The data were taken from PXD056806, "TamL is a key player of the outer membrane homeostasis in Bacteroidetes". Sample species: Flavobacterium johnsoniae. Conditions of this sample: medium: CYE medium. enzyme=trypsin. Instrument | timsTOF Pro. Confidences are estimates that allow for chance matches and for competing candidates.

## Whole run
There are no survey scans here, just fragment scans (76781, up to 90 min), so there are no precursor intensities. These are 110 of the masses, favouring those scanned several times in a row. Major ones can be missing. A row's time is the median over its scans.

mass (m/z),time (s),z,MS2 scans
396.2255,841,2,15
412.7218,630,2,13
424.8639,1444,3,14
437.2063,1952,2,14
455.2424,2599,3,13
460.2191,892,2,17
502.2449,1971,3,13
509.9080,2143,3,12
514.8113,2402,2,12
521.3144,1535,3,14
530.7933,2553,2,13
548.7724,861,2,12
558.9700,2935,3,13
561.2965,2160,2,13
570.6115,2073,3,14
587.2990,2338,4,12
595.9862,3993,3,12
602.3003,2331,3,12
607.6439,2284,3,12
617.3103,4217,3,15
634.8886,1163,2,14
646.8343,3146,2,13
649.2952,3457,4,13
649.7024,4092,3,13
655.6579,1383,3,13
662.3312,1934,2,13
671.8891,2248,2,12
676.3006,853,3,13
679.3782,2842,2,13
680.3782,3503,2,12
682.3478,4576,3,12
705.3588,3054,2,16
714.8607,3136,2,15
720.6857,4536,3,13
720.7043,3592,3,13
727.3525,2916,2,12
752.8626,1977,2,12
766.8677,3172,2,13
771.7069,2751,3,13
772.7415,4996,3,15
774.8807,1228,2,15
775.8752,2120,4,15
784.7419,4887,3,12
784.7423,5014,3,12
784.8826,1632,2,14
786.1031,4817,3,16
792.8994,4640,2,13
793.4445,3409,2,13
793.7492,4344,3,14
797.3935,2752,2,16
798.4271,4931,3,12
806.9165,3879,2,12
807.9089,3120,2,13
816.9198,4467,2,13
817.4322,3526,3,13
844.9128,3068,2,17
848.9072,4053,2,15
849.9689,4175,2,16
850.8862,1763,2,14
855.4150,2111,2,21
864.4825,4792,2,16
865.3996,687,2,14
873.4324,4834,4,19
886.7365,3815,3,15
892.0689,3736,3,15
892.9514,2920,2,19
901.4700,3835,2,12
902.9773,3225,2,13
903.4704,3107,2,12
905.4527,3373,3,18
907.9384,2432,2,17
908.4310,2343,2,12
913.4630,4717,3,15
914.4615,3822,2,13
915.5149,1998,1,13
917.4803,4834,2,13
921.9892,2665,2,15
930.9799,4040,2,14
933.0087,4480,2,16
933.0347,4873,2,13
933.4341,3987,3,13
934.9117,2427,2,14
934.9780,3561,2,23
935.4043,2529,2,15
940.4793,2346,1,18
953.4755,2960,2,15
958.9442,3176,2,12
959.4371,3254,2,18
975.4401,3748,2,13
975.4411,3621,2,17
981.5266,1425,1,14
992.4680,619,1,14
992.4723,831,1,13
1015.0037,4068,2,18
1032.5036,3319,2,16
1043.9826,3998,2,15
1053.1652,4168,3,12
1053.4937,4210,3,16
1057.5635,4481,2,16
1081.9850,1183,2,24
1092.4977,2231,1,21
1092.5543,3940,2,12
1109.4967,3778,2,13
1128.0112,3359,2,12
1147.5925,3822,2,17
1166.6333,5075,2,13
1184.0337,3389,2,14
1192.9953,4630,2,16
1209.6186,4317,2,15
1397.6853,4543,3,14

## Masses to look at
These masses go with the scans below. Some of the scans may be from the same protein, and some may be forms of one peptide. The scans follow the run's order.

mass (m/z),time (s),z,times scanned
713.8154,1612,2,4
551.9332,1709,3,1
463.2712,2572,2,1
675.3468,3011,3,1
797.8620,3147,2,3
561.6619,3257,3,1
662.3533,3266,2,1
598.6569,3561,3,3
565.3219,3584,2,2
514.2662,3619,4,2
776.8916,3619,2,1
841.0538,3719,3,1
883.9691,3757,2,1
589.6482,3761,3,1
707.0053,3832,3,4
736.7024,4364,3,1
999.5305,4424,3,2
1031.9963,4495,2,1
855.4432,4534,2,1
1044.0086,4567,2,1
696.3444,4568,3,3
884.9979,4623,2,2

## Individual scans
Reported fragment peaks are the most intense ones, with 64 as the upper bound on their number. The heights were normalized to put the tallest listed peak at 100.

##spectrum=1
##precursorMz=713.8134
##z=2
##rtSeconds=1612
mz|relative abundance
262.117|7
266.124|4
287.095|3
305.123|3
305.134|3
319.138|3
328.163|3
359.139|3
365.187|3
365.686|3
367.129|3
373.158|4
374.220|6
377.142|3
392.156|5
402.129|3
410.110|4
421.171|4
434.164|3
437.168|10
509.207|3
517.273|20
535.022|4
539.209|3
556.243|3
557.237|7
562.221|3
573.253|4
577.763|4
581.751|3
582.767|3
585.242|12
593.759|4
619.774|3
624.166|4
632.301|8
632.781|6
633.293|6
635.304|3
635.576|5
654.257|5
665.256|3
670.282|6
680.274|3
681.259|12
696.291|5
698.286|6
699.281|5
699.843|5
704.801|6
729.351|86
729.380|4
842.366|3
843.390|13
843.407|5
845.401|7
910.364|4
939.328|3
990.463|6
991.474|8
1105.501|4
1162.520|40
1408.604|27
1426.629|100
Peak annotations: 1426.629 = parent, 729.351 = y7, 1162.520 = y11, 517.273 = y5, 843.390 = y8, 681.259 = b6-NH3, 437.168 = b4, 632.301 = y6, 262.117 = int FN, 704.801 = parent-H2O++, 670.282 = a6, 698.286 = b6, 990.463 = y9, 421.171 = int TGDF, 1105.501 = y10, 573.253 = y11-NH3++, 910.364 = b8, 365.187 = y7++, 680.274 = b6-H2O, 581.751 = y11++
Peptide call: YTGDFNPDGSPTR, 99%
Source protein: SusC-like TonB-dependent receptor (Fjoh_3882, A5FD25)

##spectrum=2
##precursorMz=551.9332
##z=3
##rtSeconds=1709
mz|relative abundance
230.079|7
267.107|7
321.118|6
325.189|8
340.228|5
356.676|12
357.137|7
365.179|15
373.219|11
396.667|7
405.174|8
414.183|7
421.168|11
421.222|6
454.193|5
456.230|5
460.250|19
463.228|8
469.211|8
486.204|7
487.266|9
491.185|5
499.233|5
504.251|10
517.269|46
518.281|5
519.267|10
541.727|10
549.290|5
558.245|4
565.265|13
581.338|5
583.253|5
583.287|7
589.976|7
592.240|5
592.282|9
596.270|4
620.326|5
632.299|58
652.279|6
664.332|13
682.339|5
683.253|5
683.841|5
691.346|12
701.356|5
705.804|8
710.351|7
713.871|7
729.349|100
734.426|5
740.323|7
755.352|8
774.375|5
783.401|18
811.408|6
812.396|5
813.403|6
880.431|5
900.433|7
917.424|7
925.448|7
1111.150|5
Relative to scan 1, this peptide measures about 227.17 Da heavier. Recurring here: scan 1's y5, y6, y7 and y7++. Shifted by that mass: scan 1's b4 to 664.332 (b6 here), b6 to 925.448 (b8 here).
Peak annotations: 729.349 = y7, 632.299 = y6, 517.269 = y5, 460.250 = y4, 783.401 = a7, 365.179 = y7++, 664.332 = b6, 373.219 = y3, 421.168 = int TGDF, 463.228 = b8++, 925.448 = b8, 811.408 = b7, 454.193 = int PDGSP
Peptide call: VKYTGDFNPDGSPTR, 99%
Source protein: SusC-like TonB-dependent receptor (Fjoh_3882, A5FD25)

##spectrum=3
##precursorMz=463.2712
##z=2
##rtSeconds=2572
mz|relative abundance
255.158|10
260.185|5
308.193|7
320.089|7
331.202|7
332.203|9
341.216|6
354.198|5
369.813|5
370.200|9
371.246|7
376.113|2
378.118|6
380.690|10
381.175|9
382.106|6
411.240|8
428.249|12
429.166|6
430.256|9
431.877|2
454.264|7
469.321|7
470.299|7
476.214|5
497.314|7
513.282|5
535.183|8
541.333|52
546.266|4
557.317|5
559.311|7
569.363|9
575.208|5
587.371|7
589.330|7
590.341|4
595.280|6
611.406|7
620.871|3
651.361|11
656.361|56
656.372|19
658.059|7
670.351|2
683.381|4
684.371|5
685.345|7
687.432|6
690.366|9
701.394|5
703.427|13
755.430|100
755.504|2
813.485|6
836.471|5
Peak annotations: 755.430 = y7, 656.361 = y6, 541.333 = y5, 428.249 = y4, 454.264 = parent-H2O++
Peptide call: AVVDLPSPK, 99%
Source protein: NADH:ubiquinone reductase (non-electrogenic) (Fjoh_2851, A5FFZ2)

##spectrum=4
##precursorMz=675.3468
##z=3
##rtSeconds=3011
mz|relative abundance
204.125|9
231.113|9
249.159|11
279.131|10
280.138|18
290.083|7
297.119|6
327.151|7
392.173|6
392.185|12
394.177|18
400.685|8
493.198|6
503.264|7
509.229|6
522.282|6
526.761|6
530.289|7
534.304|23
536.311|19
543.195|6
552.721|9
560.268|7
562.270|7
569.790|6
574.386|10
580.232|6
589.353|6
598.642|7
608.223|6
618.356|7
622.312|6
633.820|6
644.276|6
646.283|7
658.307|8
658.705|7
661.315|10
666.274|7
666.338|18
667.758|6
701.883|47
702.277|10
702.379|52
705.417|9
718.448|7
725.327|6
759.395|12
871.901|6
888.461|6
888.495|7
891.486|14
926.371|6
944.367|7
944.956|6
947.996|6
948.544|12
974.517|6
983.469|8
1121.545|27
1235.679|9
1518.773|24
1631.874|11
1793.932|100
Peak annotations: 1793.932 = y17, 702.379 = y14++ iso1, 701.883 = y14++, 394.177 = b3, 392.185 = int YID, 759.395 = y15++, 948.544 = y9, 574.386 = y5, 231.113 = b2, 718.448 = y7, 530.289 = y10-NH3++, 888.461 = y17-H2O++
Peptide call: MVYIDPATGQETGSSVIKK, 90%
Source protein: Pyrrolo-quinoline quinone repeat domain-containing protein (Fjoh_0237, A5FNF3)

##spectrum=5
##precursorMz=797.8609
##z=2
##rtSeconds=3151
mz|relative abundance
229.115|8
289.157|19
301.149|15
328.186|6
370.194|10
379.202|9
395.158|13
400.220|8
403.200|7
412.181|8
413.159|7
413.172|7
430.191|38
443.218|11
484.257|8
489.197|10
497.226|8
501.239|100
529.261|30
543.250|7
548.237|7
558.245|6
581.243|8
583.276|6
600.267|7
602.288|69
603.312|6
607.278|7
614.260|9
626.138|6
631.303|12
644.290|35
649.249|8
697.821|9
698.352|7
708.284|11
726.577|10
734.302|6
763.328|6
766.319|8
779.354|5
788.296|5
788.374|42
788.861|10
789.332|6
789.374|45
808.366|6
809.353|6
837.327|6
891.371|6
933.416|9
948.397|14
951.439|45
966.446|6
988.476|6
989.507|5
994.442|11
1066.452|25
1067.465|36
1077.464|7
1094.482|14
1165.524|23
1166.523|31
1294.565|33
Peak annotations: 501.239 = y4, 602.288 = y5, 951.439 = y7, 788.374 = y6, 430.191 = b4, 644.290 = b6, 1294.565 = y10, 1166.523 = y9 iso1, 529.261 = b5, 1066.452 = y8, 1165.524 = y9, 289.157 = y2, 301.149 = b3, 1094.482 = b9, 788.861 = parent-H2O++, 933.416 = y7-H2O, 412.181 = b4-H2O, 413.172 = b4-NH3, 1077.464 = b9-NH3, 328.186 = int VEV, 789.332 = parent-NH3++, 583.276 = y9++
Peptide call: SNVEVDYWTPDNR, 99%
Source protein: SusC-like TonB-dependent receptor (Fjoh_3882, A5FD25)

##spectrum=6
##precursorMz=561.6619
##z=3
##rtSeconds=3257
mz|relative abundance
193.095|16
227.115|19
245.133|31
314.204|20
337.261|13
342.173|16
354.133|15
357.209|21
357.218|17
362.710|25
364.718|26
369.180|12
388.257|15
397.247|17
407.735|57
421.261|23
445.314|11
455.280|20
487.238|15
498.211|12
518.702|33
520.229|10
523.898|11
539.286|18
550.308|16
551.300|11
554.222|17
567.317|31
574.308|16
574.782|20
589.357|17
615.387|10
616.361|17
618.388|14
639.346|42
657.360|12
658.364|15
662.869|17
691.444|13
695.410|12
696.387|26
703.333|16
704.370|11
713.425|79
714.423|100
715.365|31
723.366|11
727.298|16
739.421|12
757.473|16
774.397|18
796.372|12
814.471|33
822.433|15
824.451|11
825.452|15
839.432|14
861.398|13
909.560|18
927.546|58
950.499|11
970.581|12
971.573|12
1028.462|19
Peak annotations: 713.425 = y6, 927.546 = y8, 407.735 = y7++, 639.346 = b6-H2O, 814.471 = y7, 567.317 = int PEVLQ, 696.387 = y6-NH3, 357.209 = y6++, 455.280 = y8-H2O++, 539.286 = b5-NH3, 616.361 = y5, 388.257 = y3, 657.360 = b6, 695.410 = y6-H2O
Peptide call: LKNAETVLTPEVLQK, 90%
Source protein: Peptidoglycan peptidase (Fjoh_3515, A5FE39)

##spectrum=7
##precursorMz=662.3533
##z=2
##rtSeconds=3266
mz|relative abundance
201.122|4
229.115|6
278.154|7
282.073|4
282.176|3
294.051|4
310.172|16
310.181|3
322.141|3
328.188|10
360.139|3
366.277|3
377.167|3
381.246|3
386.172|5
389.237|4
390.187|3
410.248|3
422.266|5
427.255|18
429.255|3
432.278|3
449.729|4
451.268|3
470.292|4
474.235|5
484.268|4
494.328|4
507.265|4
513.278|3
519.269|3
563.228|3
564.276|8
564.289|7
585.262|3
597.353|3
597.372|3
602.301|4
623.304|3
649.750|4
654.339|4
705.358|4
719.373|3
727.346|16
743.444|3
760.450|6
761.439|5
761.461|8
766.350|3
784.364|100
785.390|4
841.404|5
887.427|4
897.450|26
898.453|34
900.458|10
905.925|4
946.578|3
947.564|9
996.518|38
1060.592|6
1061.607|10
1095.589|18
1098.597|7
Peak annotations: 784.364 = y7, 996.518 = y9, 897.450 = y8, 1095.589 = y10, 427.255 = b4, 727.346 = y6, 310.172 = b3-H2O, 328.188 = b3, 564.276 = y5, 278.154 = y2, 229.115 = b2, 201.122 = a2, 507.265 = y4, 766.350 = y7-H2O, 597.353 = b6, 322.141 = int YGT
Peptide call: EVVVIGYGTQMK, 99%
Source protein: SusC-like TonB-dependent receptor (Fjoh_3882, A5FD25)

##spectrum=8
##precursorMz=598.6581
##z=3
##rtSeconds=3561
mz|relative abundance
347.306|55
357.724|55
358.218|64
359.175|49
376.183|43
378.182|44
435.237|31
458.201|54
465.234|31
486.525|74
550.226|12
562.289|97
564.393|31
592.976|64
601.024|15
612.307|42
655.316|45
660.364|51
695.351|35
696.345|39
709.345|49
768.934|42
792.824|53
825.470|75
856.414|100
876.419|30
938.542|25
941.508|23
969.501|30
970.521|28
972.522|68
Peak annotations: 856.414 = y7, 562.289 = y5, 825.470 = b7, 592.976 = parent-NH3+++, 660.364 = b11++, 709.345 = y6, 376.183 = y3, 969.501 = y8, 938.542 = b8
Peptide call: IKVQNNQLFFSVDNK, 90%
Source protein: Hypothetical lipoprotein (Fjoh_2621, A5FGL7)

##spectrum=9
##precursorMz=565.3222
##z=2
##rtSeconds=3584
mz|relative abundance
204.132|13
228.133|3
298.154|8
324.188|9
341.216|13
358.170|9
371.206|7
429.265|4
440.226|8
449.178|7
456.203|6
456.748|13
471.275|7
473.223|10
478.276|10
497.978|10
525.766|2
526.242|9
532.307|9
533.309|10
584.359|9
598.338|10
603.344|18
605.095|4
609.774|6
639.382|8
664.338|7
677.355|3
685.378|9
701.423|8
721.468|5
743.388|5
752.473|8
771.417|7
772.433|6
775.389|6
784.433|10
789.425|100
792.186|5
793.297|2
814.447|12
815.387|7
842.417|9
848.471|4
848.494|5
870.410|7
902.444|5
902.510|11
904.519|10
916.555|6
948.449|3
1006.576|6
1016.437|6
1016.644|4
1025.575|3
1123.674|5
Peak annotations: 789.425 = y8, 603.344 = y7, 341.216 = b3, 902.510 = y9, 598.338 = b5, 324.188 = b3-NH3, 532.307 = y6, 771.417 = y8-H2O, 371.206 = int IWA, 228.133 = b2
Peptide call: NLIWAAGVSAK, 90%
Source protein: NADH:ubiquinone reductase (non-electrogenic) (Fjoh_2851, A5FFZ2)

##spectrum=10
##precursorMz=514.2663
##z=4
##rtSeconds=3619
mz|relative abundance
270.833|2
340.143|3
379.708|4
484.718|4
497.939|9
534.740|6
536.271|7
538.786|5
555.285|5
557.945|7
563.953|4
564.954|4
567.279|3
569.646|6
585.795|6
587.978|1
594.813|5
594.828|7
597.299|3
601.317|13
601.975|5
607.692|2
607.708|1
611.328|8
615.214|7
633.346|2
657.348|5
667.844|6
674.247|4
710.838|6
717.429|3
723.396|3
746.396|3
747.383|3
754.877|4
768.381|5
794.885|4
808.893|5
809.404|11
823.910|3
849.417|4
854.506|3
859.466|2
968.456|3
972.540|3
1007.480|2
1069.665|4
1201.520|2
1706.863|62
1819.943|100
Peak annotations: nothing assigned
Peptide call: unknown

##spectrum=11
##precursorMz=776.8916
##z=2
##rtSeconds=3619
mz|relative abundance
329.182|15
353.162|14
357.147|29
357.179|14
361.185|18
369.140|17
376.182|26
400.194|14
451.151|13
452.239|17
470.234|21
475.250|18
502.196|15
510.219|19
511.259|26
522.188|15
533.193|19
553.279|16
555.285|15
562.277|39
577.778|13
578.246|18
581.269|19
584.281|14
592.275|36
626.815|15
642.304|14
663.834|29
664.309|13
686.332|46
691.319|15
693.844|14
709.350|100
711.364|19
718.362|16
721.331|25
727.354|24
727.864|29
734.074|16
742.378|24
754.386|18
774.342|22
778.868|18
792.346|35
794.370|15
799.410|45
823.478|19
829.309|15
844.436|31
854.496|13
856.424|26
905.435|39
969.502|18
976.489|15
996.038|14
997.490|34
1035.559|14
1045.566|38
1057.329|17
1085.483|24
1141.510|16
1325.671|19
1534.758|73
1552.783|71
Compared with scan 8, this peptide measures about 241.18 Da lighter. The peaks in common include that scan's y3, y5, y6, y7 and y8. Moved by the same mass: that scan's b7 to 584.281 (b5 here).
Peak annotations: 709.350 = y6, 1552.783 = parent, 562.277 = y5, 844.436 = b7, 856.424 = y7, 376.182 = y3, 727.354 = y12++, 470.234 = int NNQL, 1325.671 = y11, 969.502 = y8, 475.250 = y4, 718.362 = y12-H2O++, 584.281 = b5
Peptide call: VQNNQLFFSVDNK, 99%
Source protein: Hypothetical lipoprotein (Fjoh_2621, A5FGL7)

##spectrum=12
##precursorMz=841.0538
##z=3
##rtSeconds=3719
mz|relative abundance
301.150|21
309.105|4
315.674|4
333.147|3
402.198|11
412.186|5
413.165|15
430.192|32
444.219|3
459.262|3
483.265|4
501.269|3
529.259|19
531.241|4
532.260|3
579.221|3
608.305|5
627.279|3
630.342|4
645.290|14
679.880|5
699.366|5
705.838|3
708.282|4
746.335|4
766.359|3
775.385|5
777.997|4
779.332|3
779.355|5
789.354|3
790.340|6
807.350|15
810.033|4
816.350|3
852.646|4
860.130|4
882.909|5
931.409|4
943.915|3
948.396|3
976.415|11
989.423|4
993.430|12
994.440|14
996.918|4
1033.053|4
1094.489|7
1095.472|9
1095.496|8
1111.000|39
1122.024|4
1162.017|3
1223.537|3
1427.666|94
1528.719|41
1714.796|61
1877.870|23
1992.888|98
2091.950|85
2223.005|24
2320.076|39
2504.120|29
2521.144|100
Relative to scan 5, the neutral mass is about 926.43 Da heavier. Shared peaks include scan 5's b3, b4, b5 and b9. Moved by the same mass: that scan's y4 to 1427.666 (y12 here), y5 to 1528.719 (y13 here), y6 to 1714.796 (y14 here), y7 to 1877.870 (y15 here), y8 to 1992.888 (y16 here).
Peak annotations: 2521.144 = parent, 1992.888 = y16, 1427.666 = y12, 2091.950 = y17, 1714.796 = y14, 1528.719 = y13, 2320.076 = y19, 1111.000 = y18++, 430.192 = b4, 1877.870 = y15, 301.150 = b3, 529.259 = b5, 807.350 = b7, 413.165 = b4-NH3, 994.440 = b8 iso1, 993.430 = b8, 976.415 = b8-NH3, 402.198 = a4, 1095.496 = b9 iso1, 1094.489 = b9, 790.340 = b7-NH3, 608.305 = y10++, 412.186 = b4-H2O, 779.355 = a7, 483.265 = y4, 315.674 = y5++, 630.342 = y5, 789.354 = b7-H2O, 501.269 = a5
Peptide call: SNVEVDYWTPDNRDAEFPNPR, 99%
Source protein: SusC-like TonB-dependent receptor (Fjoh_3882, A5FD25)

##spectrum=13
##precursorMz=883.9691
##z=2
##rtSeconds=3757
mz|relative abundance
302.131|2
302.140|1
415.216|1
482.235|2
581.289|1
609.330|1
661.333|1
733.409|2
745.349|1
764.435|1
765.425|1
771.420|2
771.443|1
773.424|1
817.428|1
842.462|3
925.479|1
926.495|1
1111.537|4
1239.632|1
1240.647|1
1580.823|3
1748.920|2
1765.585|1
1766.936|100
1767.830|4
Peak annotations: 1766.936 = parent, 1111.537 = y11, 1580.823 = y15, 842.462 = b8, 482.235 = y4, 733.409 = y14++, 771.420 = b7, 302.131 = b3, 302.140 = y3-NH3, 925.479 = y9, 415.216 = b4, 1239.632 = y12
Peptide call: SVDILKDASATAIYGSR, 99%
Source protein: SusC-like TonB-dependent receptor (Fjoh_3882, A5FD25)

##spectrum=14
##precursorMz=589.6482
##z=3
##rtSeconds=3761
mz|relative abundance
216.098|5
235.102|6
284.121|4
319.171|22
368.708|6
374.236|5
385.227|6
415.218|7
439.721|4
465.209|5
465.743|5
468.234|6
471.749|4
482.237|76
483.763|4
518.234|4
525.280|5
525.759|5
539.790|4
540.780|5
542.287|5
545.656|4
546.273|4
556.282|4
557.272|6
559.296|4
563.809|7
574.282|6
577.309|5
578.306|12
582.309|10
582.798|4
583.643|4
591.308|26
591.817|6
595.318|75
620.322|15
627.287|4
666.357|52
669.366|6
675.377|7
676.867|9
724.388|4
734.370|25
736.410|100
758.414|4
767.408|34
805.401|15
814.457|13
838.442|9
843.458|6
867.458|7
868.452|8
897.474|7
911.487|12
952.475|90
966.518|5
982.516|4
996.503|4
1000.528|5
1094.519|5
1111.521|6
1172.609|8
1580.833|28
The same neutral mass as scan 13, at another charge and at about the same time. Recurring here: scan 13's b4, y4, y11 and y15.
Peak annotations: 482.237 = y4, 595.318 = y5, 666.357 = y6, 767.408 = y7, 1580.833 = y15, 319.171 = y3, 620.322 = y12++, 578.306 = b12-NH3++, 911.487 = b9-H2O, 838.442 = y8, 676.867 = y13++, 1172.609 = b12, 415.218 = b4, 1111.521 = y11, 465.209 = y4-NH3, 577.309 = y5-H2O, 542.287 = b11-H2O++, 1094.519 = y11-NH3, 1000.528 = b10, 284.121 = b3-H2O, 996.503 = y10, 724.388 = y14-H2O++, 982.516 = b10-H2O, 556.282 = y11++, 583.643 = parent-H2O+++
Peptide call: SVDILKDASATAIYGSR, 99%
Source protein: SusC-like TonB-dependent receptor (Fjoh_3882, A5FD25)

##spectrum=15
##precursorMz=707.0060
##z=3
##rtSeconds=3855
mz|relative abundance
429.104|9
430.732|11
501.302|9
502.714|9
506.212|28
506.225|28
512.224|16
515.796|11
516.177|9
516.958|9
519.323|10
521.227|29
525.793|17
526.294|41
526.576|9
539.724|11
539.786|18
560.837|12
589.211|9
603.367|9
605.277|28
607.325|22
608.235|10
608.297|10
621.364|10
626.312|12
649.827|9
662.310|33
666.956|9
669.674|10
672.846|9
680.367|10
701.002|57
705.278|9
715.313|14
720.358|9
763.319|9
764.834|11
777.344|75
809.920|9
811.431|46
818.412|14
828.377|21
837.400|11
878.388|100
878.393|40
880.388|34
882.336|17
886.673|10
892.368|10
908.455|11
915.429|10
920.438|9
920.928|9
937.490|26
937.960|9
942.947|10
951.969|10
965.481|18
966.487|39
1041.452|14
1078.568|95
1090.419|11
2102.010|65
Peak annotations: 878.388 = y8, 1078.568 = b10, 777.344 = y7, 701.002 = parent-H2O+++, 662.310 = y6, 521.227 = y9++, 605.277 = y5, 506.225 = y4, 937.490 = a9, 965.481 = b9, 539.786 = b10++, 512.224 = y9-H2O++, 1041.452 = y9, 908.455 = b8, 915.429 = y16++, 920.438 = b17-H2O++, 720.358 = b13-H2O++, 920.928 = b17-NH3++
Peptide call: FAALRDYAGLYTDGVDESR, 99%
Source protein: SusC-like TonB-dependent receptor (Fjoh_3882, A5FD25)

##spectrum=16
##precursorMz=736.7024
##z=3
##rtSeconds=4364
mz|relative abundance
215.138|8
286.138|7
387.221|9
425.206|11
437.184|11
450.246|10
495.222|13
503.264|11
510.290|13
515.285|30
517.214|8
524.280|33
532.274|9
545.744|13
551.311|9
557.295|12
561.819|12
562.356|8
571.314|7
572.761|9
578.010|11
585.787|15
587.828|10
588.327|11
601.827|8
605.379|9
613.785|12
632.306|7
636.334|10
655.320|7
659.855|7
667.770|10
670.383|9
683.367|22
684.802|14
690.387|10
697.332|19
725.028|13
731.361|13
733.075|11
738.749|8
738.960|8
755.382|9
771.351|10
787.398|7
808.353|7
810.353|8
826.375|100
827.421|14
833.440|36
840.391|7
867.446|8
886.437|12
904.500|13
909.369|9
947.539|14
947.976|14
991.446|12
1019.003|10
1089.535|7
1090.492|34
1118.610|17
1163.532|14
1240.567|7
Peak annotations: 826.375 = y7, 833.440 = b7, 1090.492 = y9, 524.280 = y4, 515.285 = b9-H2O++, 1118.610 = b10, 545.744 = y9++, 495.222 = y8++, 557.295 = b5, 425.206 = y3, 572.761 = y10-NH3++, 670.383 = b6, 601.827 = b11-NH3++, 655.320 = y5, 808.353 = y7-H2O
Peptide call: VDDKVLYLTATYGNMVDYK, 99%
Source protein: Pyrrolo-quinoline quinone repeat domain-containing protein (Fjoh_0237, A5FNF3)

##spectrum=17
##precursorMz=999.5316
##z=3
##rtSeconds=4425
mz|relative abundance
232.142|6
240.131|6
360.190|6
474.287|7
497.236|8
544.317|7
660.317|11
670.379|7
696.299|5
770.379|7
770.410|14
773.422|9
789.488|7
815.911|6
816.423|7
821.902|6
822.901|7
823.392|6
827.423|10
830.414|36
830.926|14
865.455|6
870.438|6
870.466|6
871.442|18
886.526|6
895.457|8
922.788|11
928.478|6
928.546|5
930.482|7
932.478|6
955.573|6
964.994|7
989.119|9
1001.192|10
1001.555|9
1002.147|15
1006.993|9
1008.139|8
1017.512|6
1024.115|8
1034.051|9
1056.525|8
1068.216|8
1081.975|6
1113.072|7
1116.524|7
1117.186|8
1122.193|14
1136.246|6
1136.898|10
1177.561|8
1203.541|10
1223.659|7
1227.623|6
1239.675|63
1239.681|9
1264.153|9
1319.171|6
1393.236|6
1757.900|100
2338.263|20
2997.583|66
Peak annotations: 1757.900 = b18, 660.317 = b7, 1239.681 = y12, 773.422 = y7, 544.317 = y5, 886.526 = y8, 232.142 = y2, 870.438 = b18-H2O++, 1319.171 = b27++
Peptide call: ESVTGSVASIGGKELNEVPAANITQALQGR, 60%
Source protein: SusC-like TonB-dependent receptor (Fjoh_3882, A5FD25), if the peptide is right

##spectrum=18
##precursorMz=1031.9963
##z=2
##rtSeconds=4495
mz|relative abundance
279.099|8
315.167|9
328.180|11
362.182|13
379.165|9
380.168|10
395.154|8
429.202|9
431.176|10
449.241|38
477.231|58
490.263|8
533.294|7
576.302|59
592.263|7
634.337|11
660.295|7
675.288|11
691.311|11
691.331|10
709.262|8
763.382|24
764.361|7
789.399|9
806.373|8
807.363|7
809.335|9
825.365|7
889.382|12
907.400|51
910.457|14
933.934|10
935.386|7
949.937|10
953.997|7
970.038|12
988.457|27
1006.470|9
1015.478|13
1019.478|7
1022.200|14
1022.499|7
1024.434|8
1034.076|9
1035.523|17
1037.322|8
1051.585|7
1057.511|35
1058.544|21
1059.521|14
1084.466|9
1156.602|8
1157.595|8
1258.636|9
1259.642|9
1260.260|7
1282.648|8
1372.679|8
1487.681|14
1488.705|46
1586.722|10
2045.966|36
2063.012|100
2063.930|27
Peak annotations: 576.302 = b5, 477.231 = b4, 907.400 = b8, 449.241 = a4, 1057.511 = y9, 988.457 = b9-H2O, 763.382 = y7, 910.457 = y8, 1487.681 = y13, 889.382 = b8-H2O, 634.337 = y6, 431.176 = int VDDT, 691.331 = b6, 1006.470 = b9, 1156.602 = y10, 1372.679 = y12
Peptide call: VVDYVDDTVFFESGETIK, 90%
Source protein: NADH:ubiquinone reductase (non-electrogenic) (Fjoh_2851, A5FFZ2)

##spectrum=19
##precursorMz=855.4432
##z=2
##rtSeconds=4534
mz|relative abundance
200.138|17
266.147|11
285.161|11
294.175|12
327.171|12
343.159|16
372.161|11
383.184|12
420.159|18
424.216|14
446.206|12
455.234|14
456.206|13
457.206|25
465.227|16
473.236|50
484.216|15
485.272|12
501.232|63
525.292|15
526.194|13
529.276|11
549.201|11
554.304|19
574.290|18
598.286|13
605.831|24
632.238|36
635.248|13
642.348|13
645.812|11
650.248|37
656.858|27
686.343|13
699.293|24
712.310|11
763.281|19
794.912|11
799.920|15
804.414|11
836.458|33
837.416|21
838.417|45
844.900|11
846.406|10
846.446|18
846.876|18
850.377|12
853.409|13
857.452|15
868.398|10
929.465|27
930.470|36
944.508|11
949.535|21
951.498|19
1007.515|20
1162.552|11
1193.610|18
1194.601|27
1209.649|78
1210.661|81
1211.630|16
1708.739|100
Peak annotations: 1210.661 = y10 iso1, 1209.649 = y10, 501.232 = b5, 473.236 = a5, 836.458 = y7, 949.535 = y8, 846.446 = parent-H2O++, 200.138 = a2, 343.159 = b3, 424.216 = y3, 598.286 = b6
Peptide call: NIDGTPYIEALVNYK, 90%
Source protein: Pyrrolo-quinoline quinone repeat domain-containing protein (Fjoh_0237, A5FNF3)

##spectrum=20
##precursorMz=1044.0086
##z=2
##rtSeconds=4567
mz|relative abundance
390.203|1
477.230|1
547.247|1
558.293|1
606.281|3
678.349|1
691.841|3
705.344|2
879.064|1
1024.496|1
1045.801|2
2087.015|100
Peak annotations: 2087.015 = parent, 691.841 = y11++, 606.281 = b5, 705.344 = b6, 1024.496 = y8, 477.230 = b4
Peptide call: ESLFEVMLNSDKENYIR, 90%
Source protein: Hypothetical lipoprotein (Fjoh_2621, A5FGL7)

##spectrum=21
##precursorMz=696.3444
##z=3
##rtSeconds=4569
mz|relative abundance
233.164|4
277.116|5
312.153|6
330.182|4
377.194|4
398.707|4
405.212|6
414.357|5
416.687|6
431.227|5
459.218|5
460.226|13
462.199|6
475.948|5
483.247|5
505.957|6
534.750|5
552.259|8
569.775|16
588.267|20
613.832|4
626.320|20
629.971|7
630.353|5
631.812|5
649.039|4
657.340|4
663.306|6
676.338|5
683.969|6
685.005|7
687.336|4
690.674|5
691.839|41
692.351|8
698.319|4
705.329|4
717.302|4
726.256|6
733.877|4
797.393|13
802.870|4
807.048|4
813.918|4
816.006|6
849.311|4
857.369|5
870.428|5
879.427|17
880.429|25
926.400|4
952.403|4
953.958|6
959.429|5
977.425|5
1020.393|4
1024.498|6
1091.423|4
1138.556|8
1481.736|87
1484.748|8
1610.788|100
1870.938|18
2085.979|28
Peak annotations: 1610.788 = y13, 1481.736 = y12, 691.839 = y11++, 588.267 = b5-H2O, 626.320 = y10++, 1870.938 = y15, 879.427 = y14++, 569.775 = y9++, 797.393 = y13-NH3++, 1138.556 = y9, 312.153 = b3-H2O, 1024.498 = y8, 277.116 = int FE, 870.428 = y14-H2O++, 690.674 = parent-NH3+++, 459.218 = b4-H2O, 676.338 = y5-H2O, 687.336 = b6-H2O
Peptide call: ESLFEVMLNSDKENYIR, 99%
Source protein: Hypothetical lipoprotein (Fjoh_2621, A5FGL7)

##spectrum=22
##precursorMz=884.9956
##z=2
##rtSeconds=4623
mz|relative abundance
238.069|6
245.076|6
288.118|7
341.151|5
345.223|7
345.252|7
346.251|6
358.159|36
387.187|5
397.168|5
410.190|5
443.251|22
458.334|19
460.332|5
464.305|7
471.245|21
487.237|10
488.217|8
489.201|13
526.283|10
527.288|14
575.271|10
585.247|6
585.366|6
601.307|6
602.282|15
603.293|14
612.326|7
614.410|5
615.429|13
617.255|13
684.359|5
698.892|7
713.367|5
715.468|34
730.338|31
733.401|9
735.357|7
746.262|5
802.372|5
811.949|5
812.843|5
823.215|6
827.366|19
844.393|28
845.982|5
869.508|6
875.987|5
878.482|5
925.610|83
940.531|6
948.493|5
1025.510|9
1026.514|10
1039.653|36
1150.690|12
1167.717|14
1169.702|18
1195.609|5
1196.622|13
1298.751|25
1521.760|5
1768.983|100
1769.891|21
Peak annotations: 1768.983 = parent, 925.610 = y9, 1039.653 = y10, 358.159 = b3, 715.468 = y7, 730.338 = b6, 844.393 = b7, 1298.751 = y12, 443.251 = a4, 471.245 = b4, 827.366 = b7-NH3, 458.334 = y4, 602.282 = b5, 1167.717 = y11, 489.201 = int EDLM, 1150.690 = y11-NH3, 487.237 = int LMQN, 488.217 = int DLMQ, 345.252 = y3, 245.076 = int ED, 875.987 = parent-H2O++
Peptide call: IEDLMQNPITGVIVVK, 99%
Source protein: Pyrrolo-quinoline quinone repeat domain-containing protein (Fjoh_0237, A5FNF3)

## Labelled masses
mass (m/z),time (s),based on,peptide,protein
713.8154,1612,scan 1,YTGDFNPDGSPTR,SusC-like TonB-dependent receptor (A5FD25)
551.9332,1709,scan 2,VKYTGDFNPDGSPTR,SusC-like TonB-dependent receptor (A5FD25)
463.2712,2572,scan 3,AVVDLPSPK,NADH:ubiquinone reductase (non-electrogenic) (A5FFZ2)
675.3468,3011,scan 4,MVYIDPATGQETGSSVIKK,Pyrrolo-quinoline quinone repeat domain-containing protein (A5FNF3)
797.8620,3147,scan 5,SNVEVDYWTPDNR,SusC-like TonB-dependent receptor (A5FD25)
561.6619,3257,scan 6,LKNAETVLTPEVLQK,Peptidoglycan peptidase (A5FE39)
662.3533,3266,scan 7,EVVVIGYGTQMK,SusC-like TonB-dependent receptor (A5FD25)
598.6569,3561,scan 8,IKVQNNQLFFSVDNK,Hypothetical lipoprotein (A5FGL7)
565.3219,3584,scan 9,NLIWAAGVSAK,NADH:ubiquinone reductase (non-electrogenic) (A5FFZ2)
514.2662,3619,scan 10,unlabelled,-
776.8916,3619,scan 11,VQNNQLFFSVDNK,Hypothetical lipoprotein (A5FGL7)
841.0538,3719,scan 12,SNVEVDYWTPDNRDAEFPNPR,SusC-like TonB-dependent receptor (A5FD25)
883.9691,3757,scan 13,SVDILKDASATAIYGSR,SusC-like TonB-dependent receptor (A5FD25)
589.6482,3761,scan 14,SVDILKDASATAIYGSR,SusC-like TonB-dependent receptor (A5FD25)
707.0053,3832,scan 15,FAALRDYAGLYTDGVDESR,SusC-like TonB-dependent receptor (A5FD25)
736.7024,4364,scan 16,VDDKVLYLTATYGNMVDYK,Pyrrolo-quinoline quinone repeat domain-containing protein (A5FNF3)
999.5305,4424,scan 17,ESVTGSVASIGGKELNEVPAANITQALQGR (uncertain),"SusC-like TonB-dependent receptor (A5FD25), if the peptide is right"
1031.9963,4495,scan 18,VVDYVDDTVFFESGETIK,NADH:ubiquinone reductase (non-electrogenic) (A5FFZ2)
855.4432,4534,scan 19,NIDGTPYIEALVNYK,Pyrrolo-quinoline quinone repeat domain-containing protein (A5FNF3)
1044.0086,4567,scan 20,ESLFEVMLNSDKENYIR,Hypothetical lipoprotein (A5FGL7)
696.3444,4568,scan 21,ESLFEVMLNSDKENYIR,Hypothetical lipoprotein (A5FGL7)
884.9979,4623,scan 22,IEDLMQNPITGVIVVK,Pyrrolo-quinoline quinone repeat domain-containing protein (A5FNF3)

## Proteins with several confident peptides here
- Scans 1, 2, 5, 7, 12, 13, 14 and 15: 7 peptides of SusC-like TonB-dependent receptor (Fjoh_3882, A5FD25). These scans cover residues 111-122, 208-224, 268-286, 824-838 and 900-920 of its 1030 residues. Scan 17 may belong here too.
- Scans 3, 9 and 18: 3 peptides of NADH:ubiquinone reductase (non-electrogenic) (Fjoh_2851, A5FFZ2). These scans cover residues 232-249, 252-262 and 357-365 of its 422 residues.
- Scans 4, 16, 19 and 22: 4 peptides of Pyrrolo-quinoline quinone repeat domain-containing protein (Fjoh_0237, A5FNF3). These scans cover residues 33-48, 99-113, 365-383 and 516-534 of its 635 residues.
- Scans 8, 11, 20 and 21: 3 peptides of Hypothetical lipoprotein (Fjoh_2621, A5FGL7). These scans cover residues 88-104 and 153-167 of its 203 residues.